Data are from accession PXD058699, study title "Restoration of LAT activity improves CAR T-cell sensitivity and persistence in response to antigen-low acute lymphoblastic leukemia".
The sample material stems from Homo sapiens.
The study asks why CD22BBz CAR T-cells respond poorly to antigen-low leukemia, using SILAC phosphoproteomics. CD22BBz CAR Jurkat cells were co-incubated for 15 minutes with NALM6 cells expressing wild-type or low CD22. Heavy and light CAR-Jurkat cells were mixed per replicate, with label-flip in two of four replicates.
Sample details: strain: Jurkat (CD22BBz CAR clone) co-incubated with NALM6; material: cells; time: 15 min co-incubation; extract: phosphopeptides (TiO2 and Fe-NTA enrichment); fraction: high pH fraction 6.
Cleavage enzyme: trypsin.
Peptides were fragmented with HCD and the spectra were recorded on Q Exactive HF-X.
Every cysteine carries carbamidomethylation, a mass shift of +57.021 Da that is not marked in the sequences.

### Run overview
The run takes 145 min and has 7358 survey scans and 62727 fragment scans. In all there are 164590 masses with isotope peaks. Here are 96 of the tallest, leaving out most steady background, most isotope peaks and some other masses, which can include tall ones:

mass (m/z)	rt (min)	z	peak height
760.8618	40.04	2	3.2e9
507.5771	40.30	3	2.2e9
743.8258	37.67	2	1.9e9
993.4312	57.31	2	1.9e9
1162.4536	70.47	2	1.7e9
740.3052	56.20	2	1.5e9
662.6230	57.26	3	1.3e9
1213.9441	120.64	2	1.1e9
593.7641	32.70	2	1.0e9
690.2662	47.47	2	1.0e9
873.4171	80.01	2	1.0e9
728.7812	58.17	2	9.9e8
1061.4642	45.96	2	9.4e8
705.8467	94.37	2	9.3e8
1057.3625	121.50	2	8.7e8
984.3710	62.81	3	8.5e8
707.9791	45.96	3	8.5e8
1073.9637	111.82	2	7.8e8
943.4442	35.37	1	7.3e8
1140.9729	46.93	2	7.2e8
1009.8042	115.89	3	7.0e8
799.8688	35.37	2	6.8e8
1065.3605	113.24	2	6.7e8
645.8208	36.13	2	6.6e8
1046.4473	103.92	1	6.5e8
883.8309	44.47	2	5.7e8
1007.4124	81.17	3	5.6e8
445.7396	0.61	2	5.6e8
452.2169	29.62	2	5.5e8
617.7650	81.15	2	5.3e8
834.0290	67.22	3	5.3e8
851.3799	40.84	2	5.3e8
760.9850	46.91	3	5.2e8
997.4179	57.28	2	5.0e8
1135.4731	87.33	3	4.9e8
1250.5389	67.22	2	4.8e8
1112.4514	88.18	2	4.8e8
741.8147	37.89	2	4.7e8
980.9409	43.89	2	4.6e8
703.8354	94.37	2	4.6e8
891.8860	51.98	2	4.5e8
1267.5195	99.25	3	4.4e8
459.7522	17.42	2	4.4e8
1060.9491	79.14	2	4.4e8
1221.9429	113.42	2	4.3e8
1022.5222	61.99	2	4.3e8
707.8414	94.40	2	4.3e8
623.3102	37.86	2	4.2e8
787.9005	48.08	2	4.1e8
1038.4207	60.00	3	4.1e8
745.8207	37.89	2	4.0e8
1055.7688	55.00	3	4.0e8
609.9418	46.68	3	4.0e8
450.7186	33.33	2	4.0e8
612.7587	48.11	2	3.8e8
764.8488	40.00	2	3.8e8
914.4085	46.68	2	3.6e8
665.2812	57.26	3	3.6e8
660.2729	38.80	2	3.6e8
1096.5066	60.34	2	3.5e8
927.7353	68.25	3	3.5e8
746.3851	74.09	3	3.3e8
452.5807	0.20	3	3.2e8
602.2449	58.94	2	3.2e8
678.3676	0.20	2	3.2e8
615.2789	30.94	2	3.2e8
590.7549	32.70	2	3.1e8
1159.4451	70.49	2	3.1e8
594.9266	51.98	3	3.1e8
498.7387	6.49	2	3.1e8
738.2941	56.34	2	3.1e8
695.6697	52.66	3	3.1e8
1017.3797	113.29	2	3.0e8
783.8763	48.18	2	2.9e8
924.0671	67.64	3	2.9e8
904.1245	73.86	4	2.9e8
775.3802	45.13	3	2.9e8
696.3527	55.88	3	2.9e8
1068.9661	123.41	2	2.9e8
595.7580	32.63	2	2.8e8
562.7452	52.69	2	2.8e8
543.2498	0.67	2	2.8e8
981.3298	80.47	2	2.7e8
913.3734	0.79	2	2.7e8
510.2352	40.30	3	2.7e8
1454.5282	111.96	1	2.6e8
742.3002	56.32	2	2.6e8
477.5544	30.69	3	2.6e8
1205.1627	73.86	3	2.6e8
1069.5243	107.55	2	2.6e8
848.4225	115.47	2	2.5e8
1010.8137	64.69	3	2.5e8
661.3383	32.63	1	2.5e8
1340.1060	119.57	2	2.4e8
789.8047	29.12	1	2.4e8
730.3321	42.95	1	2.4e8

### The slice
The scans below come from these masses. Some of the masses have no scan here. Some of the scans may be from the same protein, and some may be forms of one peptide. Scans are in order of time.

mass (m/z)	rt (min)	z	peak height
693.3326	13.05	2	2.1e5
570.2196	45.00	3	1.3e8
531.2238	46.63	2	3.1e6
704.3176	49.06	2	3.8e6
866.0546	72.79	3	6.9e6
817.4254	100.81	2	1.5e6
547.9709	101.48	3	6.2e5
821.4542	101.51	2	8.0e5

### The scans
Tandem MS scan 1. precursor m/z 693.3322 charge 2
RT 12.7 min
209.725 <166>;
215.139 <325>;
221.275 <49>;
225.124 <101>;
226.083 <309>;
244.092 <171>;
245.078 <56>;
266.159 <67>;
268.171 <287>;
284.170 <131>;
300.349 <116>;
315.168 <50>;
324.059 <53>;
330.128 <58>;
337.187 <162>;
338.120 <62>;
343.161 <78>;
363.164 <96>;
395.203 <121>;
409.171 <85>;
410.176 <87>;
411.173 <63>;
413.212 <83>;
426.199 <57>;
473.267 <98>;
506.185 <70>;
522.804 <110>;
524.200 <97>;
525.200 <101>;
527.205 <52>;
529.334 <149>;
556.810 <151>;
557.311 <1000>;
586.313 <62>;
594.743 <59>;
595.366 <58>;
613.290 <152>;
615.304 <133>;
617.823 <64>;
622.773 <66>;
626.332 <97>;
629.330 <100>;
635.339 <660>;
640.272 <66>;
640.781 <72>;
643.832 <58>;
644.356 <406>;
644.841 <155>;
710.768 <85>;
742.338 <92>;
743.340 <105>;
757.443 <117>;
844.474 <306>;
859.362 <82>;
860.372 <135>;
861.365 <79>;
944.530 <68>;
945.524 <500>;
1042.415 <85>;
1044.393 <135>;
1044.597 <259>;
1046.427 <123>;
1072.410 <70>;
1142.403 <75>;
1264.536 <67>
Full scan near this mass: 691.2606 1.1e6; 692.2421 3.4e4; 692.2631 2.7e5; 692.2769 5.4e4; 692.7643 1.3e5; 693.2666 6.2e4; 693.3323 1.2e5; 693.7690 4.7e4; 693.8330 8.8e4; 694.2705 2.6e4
Peak annotations: 268.171 (y_2) | 529.334 (y_4) | 644.356 (y_5) | 757.443 (y_6) | 844.474 (y_7) | 945.524 (y_8) | 473.267 (y_8^2) | 1044.597 (y_9) | 522.804 (y_9^2) | 557.311 (y_10-H3PO4^2) | 244.092 (b_3-H3PO4) | 324.059 (b_3-H2O) | 343.161 (b_4-H3PO4) | 594.743 (b_11-NH3^2)
Likeliest peptide: SSS[Phospho]VTSIDK[Label:2H(4)]ESR[Label:13C(6)]
Reliability: probable

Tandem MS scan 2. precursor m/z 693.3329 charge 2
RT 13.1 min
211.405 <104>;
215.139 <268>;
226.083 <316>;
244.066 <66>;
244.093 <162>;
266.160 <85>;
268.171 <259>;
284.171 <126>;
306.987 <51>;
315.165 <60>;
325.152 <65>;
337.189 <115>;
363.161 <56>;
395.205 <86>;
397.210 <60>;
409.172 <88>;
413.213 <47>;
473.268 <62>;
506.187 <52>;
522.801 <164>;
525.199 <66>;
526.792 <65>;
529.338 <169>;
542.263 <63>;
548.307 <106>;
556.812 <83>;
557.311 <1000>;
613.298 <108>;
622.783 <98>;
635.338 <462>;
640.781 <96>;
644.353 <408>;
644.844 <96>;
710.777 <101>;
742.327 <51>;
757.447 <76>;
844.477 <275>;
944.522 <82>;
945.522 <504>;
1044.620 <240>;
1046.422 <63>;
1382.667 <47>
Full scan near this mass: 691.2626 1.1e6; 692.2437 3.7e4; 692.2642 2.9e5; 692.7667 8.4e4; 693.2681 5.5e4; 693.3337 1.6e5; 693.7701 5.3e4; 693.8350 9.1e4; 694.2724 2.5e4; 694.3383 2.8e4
The same precursor as scan 1 and at about the same time. Recurring here: that scan's y_2, y_4, y_5, y_6, y_7, y_8, y_8^2 and y_9^2.
Peak annotations: 268.171 (y_2) | 397.210 (y_3) | 529.338 (y_4) | 644.353 (y_5) | 757.447 (y_6) | 844.477 (y_7) | 945.522 (y_8) | 473.268 (y_8^2) | 522.801 (y_9^2) | 557.311 (y_10-H3PO4^2) | 244.093 (b_3-H3PO4)
Likeliest peptide: SSS[Phospho]VTSIDK[Label:2H(4)]ESR[Label:13C(6)]
Reliability: probable

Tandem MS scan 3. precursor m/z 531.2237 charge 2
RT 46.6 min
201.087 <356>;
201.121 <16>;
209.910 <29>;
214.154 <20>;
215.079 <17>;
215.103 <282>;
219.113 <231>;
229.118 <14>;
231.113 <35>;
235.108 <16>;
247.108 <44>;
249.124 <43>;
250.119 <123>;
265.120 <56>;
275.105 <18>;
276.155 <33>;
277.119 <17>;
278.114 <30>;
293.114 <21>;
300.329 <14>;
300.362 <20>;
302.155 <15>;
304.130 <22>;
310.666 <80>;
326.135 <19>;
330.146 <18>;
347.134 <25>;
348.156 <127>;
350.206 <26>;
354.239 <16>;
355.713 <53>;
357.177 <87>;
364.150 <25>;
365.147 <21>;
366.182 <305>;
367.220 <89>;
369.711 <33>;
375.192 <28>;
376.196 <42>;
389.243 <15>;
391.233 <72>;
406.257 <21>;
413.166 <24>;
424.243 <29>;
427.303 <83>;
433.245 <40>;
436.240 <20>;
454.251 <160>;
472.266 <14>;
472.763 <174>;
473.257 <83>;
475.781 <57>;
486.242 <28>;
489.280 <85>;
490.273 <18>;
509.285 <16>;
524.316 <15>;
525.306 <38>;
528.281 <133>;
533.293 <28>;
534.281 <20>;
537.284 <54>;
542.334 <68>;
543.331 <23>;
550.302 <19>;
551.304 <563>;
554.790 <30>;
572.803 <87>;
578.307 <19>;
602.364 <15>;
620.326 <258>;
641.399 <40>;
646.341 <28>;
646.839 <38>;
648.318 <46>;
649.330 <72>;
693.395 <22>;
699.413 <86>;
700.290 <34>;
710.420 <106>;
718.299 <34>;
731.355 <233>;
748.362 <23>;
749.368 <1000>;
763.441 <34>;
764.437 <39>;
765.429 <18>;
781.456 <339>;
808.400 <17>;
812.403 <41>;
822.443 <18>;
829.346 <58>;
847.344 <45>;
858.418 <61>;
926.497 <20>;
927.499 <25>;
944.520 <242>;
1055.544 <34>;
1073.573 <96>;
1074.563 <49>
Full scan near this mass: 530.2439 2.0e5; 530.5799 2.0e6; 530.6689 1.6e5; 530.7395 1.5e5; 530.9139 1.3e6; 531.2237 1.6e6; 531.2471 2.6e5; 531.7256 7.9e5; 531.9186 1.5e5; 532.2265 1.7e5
Peak annotations: 367.220 (y_2) | 454.251 (y_3) | 551.304 (y_4) | 276.155 (y_4^2) | 718.299 (y_5) | 847.344 (y_6) | 215.103 (b_2) | 436.240 (y_3-H2O) | 533.293 (y_4-H2O) | 534.281 (y_4-NH3) | 620.326 (y_5-H3PO4) | 700.290 (y_5-H2O) | 310.666 (y_5-H3PO4^2) | 749.368 (y_6-H3PO4) | 375.192 (y_6-H3PO4^2) | 326.135 (b_3-H2O) | 413.166 (b_4-H3PO4)
Likeliest peptide: DVES[Phospho]PSWR[Label:13C(6)]
Reliability: confident

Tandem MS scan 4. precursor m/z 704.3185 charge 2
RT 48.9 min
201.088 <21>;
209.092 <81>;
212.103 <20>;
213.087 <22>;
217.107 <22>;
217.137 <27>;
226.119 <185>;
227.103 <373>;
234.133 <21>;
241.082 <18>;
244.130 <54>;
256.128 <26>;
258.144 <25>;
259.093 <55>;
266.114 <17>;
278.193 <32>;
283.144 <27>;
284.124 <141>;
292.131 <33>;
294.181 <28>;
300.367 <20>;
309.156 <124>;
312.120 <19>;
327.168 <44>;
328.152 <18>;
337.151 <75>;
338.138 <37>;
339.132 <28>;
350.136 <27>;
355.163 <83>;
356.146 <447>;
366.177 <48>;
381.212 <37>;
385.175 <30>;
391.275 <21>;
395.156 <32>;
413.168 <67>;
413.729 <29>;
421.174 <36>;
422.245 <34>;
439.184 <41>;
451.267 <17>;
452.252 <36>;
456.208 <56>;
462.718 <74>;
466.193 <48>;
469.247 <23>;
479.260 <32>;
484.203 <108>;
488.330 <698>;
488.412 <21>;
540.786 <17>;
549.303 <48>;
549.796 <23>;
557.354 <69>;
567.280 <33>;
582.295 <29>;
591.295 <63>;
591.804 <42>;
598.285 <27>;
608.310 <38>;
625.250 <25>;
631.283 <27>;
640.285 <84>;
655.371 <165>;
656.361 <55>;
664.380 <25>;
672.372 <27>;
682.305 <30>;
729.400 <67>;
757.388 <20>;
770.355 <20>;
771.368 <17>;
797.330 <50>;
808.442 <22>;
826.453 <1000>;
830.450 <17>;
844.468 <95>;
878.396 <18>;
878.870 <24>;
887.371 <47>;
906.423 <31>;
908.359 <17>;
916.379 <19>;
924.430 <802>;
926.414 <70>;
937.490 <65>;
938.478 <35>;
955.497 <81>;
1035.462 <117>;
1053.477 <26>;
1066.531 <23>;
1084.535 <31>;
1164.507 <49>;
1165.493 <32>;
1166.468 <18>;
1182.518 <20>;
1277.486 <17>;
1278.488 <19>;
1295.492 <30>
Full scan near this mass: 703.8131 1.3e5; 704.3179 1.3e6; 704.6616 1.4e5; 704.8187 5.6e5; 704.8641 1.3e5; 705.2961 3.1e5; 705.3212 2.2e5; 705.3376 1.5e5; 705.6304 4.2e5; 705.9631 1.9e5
Peak annotations: 391.275 (y_3) | 488.330 (y_4) | 770.355 (y_6) | 924.430 (y_8) | 462.718 (y_8^2) | 1053.477 (y_9) | 1182.518 (y_10) | 640.285 (y_11^2) | 226.119 (b_3) | 355.163 (b_4) | 484.203 (b_5) | 557.354 (y_5-H3PO4) | 672.372 (y_6-H3PO4) | 729.400 (y_7-H3PO4) | 826.453 (y_8-H3PO4) | 906.423 (y_8-H2O) | 413.729 (y_8-H3PO4^2) | 955.497 (y_9-H3PO4) | 1035.462 (y_9-H2O) | 1084.535 (y_10-H3PO4) | 1164.507 (y_10-H2O) | 1165.493 (y_10-NH3) | 591.295 (y_11-H3PO4^2) | 631.283 (y_11-H2O^2) | 337.151 (b_4-H2O) | 466.193 (b_5-H2O) | 327.168 (a_4) | 456.208 (a_5) | 209.092 (int PE-H2O) | 227.103 (int PE) | 241.082 (int EE-H2O) | 259.093 (int EE) | 266.114 (int GPE-H2O) | 284.124 (int GPE) | 338.138 (int PEE-H2O) | 356.146 (int PEE) | 413.168 (int GPEE) | 625.250 (int PEEPGD)
Likeliest peptide: AGPEEPGDS[Phospho]PPLR[Label:13C(6)]
Reliability: confident

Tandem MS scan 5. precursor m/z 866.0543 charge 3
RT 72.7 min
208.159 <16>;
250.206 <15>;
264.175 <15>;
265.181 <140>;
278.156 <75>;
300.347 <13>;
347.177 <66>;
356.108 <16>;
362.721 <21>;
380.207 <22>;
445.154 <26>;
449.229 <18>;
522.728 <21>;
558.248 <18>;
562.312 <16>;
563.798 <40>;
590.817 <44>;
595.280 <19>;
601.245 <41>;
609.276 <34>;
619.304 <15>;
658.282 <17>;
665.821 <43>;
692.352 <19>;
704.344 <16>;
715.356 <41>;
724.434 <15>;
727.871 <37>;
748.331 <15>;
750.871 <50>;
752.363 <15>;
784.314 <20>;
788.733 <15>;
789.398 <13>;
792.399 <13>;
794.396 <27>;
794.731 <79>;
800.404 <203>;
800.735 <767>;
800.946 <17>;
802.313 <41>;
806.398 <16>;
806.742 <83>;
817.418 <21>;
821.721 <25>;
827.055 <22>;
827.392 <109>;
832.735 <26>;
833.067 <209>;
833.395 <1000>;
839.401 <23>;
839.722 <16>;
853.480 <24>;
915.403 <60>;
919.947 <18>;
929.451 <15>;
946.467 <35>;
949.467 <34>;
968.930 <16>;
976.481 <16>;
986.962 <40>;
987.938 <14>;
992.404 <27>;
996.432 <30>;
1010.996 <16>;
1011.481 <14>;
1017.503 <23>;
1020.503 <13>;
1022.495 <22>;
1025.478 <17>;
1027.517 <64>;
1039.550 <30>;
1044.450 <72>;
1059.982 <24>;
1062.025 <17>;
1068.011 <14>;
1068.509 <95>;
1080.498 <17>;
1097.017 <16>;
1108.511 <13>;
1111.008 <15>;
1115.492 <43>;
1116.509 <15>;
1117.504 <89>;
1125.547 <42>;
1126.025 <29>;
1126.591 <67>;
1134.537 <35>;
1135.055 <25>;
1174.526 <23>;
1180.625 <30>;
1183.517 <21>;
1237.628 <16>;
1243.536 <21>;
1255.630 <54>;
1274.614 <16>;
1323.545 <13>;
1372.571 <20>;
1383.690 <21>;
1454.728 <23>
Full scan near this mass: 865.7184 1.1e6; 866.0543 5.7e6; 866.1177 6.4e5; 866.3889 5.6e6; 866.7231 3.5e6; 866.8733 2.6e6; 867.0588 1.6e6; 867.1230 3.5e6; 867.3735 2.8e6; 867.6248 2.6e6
Peak annotations: 208.159 (y_2) | 265.181 (y_3) | 380.207 (y_4) | 278.156 (b_2) | 445.154 (b_3) | 601.245 (b_5) | 802.313 (b_8) | 915.403 (b_9) | 1044.450 (b_10) | 522.728 (b_10^2) | 1115.492 (b_11) | 558.248 (b_11^2) | 1243.536 (b_12) | 1372.571 (b_13) | 968.930 (b_17^2) | 1025.478 (b_18^2) | 449.229 (y_5-H3PO4) | 562.312 (y_6-H3PO4) | 724.434 (y_7-H3PO4) | 362.721 (y_7-H3PO4^2) | 853.480 (y_8-H3PO4) | 1039.550 (y_9-H3PO4) | 1126.591 (y_10-H3PO4) | 563.798 (y_10-H3PO4^2) | 1255.630 (y_11-H3PO4) | 1383.690 (y_12-H3PO4) | 692.352 (y_12-H3PO4^2) | 1454.728 (y_13-H3PO4) | 727.871 (y_13-H3PO4^2) | 792.399 (y_14-H3PO4^2) | 949.467 (y_18-H3PO4^2) | 1027.517 (y_20-H3PO4^2) | 1111.008 (y_21-H3PO4^2) | 347.177 (b_3-H3PO4) | 704.344 (b_8-H3PO4) | 784.314 (b_8-H2O) | 817.418 (b_9-H3PO4) | 946.467 (b_10-H3PO4) | 1017.503 (b_11-H3PO4) | 1274.614 (b_13-H3PO4) | 919.947 (b_17-H3PO4^2) | 976.481 (b_18-H3PO4^2) | 1059.982 (b_19-H3PO4^2) | 1117.504 (b_20-H3PO4^2) | 1174.526 (b_22-H3PO4^2) | 833.395 (precursor-H3PO4^3)
Likeliest peptide: R[Label:13C(6)]DS[Phospho]GVGSGLEAQESWER[Label:13C(6)]LS[Phospho]DGGK[Label:2H(4)]
Reliability: confident

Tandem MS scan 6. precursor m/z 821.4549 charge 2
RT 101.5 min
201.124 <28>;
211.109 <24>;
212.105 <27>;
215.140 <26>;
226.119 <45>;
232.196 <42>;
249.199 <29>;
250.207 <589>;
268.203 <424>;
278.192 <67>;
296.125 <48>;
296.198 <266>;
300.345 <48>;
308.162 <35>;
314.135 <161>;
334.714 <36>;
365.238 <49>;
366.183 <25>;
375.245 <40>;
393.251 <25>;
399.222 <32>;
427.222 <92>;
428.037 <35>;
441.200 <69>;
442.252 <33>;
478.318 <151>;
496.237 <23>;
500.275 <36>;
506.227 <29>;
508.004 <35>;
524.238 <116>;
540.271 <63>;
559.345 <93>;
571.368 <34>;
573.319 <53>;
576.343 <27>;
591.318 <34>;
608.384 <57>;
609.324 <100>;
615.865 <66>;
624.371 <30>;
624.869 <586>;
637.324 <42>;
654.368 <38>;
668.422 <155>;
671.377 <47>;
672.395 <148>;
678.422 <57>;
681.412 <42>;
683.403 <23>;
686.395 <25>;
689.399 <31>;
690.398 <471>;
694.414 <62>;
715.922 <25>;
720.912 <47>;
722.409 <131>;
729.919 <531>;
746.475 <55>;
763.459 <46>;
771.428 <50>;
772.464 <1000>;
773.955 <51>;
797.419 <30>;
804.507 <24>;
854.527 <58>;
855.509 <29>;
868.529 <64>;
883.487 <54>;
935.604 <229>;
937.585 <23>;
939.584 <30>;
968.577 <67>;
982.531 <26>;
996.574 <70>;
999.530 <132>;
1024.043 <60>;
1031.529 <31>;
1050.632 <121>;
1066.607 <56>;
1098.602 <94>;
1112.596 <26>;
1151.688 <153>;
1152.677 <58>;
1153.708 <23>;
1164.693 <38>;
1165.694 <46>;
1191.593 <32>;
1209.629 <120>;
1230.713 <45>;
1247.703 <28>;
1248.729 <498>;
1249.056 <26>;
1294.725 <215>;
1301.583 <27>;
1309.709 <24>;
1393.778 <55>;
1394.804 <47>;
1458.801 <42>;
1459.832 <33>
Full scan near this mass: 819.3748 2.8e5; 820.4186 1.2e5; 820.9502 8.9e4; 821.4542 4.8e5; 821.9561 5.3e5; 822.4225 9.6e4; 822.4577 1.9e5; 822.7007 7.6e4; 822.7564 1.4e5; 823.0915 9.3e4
Peak annotations: 250.207 (y_2) | 365.238 (y_3) | 478.318 (y_4) | 690.398 (y_6) | 935.604 (y_8) | 1050.632 (y_9) | 1151.688 (y_10) | 576.343 (y_10^2) | 1248.729 (y_11) | 624.869 (y_11^2) | 681.412 (y_12^2) | 232.196 (y_2-H2O) | 804.507 (y_7-H2O) | 1230.713 (y_11-H2O) | 615.865 (y_11-H2O^2) | 715.922 (y_13-H3PO4^2) | 296.198 (b_3-H3PO4) | 393.251 (b_4-H3PO4) | 609.324 (b_6-H3PO4) | 722.409 (b_7-H3PO4) | 854.527 (b_8-H3PO4) | 1066.607 (b_10-H3PO4) | 1294.725 (b_12-H3PO4) | 366.183 (a_3) | 772.464 (precursor-H3PO4^2) | 296.125 (int PTD-H2O) | 314.135 (int PTD) | 427.222 (int LPTD) | 441.200 (int PDLD) | 540.271 (int PDLDV)
Likeliest peptide: LS[Phospho]LPTDLK[Label:2H(4)]PDLDVK[Label:2H(4)]
Reliability: confident

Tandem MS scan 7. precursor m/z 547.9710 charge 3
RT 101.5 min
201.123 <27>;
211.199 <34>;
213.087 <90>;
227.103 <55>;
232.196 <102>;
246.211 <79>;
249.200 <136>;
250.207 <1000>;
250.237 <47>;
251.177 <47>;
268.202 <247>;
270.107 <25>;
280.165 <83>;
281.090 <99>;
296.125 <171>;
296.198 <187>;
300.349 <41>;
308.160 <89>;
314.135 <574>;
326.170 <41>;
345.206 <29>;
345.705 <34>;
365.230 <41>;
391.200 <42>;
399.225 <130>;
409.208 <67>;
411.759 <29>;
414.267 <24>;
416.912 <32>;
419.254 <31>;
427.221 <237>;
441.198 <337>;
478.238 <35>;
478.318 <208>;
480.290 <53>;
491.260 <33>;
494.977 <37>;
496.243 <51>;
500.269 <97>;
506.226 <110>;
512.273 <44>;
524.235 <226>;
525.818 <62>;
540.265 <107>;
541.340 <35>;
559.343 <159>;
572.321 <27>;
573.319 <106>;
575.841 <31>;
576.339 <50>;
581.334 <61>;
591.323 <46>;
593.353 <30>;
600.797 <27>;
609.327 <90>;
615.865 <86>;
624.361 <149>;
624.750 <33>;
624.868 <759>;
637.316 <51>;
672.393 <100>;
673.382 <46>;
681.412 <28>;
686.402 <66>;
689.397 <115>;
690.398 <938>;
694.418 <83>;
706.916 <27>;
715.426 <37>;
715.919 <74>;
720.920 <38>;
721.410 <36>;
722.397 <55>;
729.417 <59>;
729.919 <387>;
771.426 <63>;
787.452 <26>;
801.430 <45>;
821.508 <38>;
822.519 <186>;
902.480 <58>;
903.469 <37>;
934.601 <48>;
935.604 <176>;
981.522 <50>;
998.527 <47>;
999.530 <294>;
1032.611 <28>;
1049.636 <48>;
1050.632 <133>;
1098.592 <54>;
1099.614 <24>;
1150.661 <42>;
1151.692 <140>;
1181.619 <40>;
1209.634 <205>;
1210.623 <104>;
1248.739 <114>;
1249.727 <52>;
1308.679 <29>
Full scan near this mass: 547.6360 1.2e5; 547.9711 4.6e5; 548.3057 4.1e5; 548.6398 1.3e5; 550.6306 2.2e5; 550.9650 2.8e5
The same neutral mass as scan 6, at another charge and at about the same time. Recurring here: scan 6's y_6, y_8, y_9, y_10, y_10^2, y_11, y_11^2 and y_12^2.
Peak annotations: 250.207 (y_2) | 365.230 (y_3) | 478.318 (y_4) | 593.353 (y_5) | 690.398 (y_6) | 345.705 (y_6^2) | 822.519 (y_7) | 411.759 (y_7^2) | 935.604 (y_8) | 1050.632 (y_9) | 525.818 (y_9^2) | 1151.692 (y_10) | 576.339 (y_10^2) | 1248.739 (y_11) | 624.868 (y_11^2) | 681.412 (y_12^2) | 281.090 (b_2) | 232.196 (y_2-H2O) | 672.393 (y_6-H2O) | 673.382 (y_6-NH3) | 1032.611 (y_9-H2O) | 615.865 (y_11-H2O^2) | 715.919 (y_13-H3PO4^2) | 296.198 (b_3-H3PO4) | 609.327 (b_6-H3PO4) | 213.087 (int PD) | 246.211 (int LK[Label:2H(4)]) | 296.125 (int PTD-H2O) | 314.135 (int PTD) | 326.170 (int PDL) | 345.206 (int K[Label:2H(4)]PD) | 427.221 (int LPTD) | 441.198 (int PDLD) | 540.265 (int PDLDV) | 559.343 (int PTDLK[Label:2H(4)])
Likeliest peptide: LS[Phospho]LPTDLK[Label:2H(4)]PDLDVK[Label:2H(4)]
Reliability: confident

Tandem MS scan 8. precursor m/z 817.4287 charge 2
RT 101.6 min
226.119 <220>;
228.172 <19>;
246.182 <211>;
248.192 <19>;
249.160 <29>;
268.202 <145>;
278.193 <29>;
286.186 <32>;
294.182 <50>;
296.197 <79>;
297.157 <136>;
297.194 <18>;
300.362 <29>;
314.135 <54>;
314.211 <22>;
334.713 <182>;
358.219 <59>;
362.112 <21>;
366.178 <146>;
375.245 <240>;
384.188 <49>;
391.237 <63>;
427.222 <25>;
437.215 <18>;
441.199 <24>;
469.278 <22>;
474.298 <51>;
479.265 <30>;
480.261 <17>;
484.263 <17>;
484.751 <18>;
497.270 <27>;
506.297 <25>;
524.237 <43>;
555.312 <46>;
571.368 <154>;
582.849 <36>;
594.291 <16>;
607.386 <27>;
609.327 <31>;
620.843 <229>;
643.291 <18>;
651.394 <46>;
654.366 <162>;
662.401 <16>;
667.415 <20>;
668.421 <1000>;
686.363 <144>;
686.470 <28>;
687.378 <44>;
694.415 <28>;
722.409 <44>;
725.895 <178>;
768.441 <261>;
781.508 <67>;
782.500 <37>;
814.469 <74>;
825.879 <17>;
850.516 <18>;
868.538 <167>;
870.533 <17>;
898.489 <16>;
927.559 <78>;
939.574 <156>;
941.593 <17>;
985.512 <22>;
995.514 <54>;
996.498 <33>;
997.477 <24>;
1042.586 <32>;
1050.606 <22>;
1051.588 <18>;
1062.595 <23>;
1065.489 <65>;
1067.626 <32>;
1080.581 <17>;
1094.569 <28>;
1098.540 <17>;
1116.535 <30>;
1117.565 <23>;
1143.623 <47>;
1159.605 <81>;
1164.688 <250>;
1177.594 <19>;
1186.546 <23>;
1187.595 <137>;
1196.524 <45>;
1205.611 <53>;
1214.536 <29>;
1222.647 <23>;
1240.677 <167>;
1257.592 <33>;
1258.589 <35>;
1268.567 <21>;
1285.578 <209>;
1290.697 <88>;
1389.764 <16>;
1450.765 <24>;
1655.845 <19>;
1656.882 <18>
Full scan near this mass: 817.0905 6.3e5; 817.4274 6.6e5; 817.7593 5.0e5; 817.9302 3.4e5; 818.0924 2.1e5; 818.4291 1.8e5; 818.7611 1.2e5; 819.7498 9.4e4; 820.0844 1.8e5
Against scan 7, this peptide measures about 8.05 Da lighter. Shifted by that mass: scan 7's y_7 to 814.469, y_8 to 927.559, y_9 to 1042.586, y_10 to 1143.623, y_11 to 1240.677.
Peak annotations: 246.182 (y_2) | 474.298 (y_4) | 686.363 (y_6) | 814.469 (y_7) | 927.559 (y_8) | 1042.586 (y_9) | 1143.623 (y_10) | 1240.677 (y_11) | 620.843 (y_11^2) | 228.172 (y_2-H2O) | 1222.647 (y_11-H2O) | 296.197 (b_3-H3PO4) | 609.327 (b_6-H3PO4) | 722.409 (b_7-H3PO4) | 850.516 (b_8-H3PO4) | 1062.595 (b_10-H3PO4) | 1290.697 (b_12-H3PO4) | 1389.764 (b_13-H3PO4) | 366.178 (a_3) | 768.441 (precursor-H3PO4^2) | 314.135 (int PTD) | 427.222 (int LPTD) | 441.199 (int PDLD) | 555.312 (int PTDLK)
Likeliest peptide: LS[Phospho]LPTDLKPDLDVK
Reliability: confident

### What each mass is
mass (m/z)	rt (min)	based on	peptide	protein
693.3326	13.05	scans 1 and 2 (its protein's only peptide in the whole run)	SSS[Phospho]VTSIDK[Label:2H(4)]ESR[Label:13C(6)]	STXBP5 (rests on one peptide)
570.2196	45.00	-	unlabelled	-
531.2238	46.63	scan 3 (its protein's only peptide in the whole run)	DVES[Phospho]PSWR[Label:13C(6)]	MYO1C (rests on one peptide)
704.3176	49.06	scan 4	AGPEEPGDS[Phospho]PPLR[Label:13C(6)]	SCAP
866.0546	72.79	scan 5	R[Label:13C(6)]DS[Phospho]GVGSGLEAQESWER[Label:13C(6)]LS[Phospho]DGGK[Label:2H(4)]	SCAP
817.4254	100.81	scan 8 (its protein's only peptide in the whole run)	LS[Phospho]LPTDLKPDLDVK	STXBP5 (rests on one peptide)
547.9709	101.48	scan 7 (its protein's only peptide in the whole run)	LS[Phospho]LPTDLK[Label:2H(4)]PDLDVK[Label:2H(4)]	STXBP5 (rests on one peptide)
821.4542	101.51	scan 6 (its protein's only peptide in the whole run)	LS[Phospho]LPTDLK[Label:2H(4)]PDLDVK[Label:2H(4)]	STXBP5 (rests on one peptide)

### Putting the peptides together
- Scans 1, 2, 6, 7 and 8: 2 peptides of Syntaxin-binding protein 5 (STXBP5, Q5T5C0). These scans cover residues 758-771 and 780-791 of its 1151 residues.
- Scans 4 and 5: 2 peptides of Sterol regulatory element-binding protein cleavage-activating protein (SCAP, Q12770). These scans cover residues 820-855 of its 1279 residues.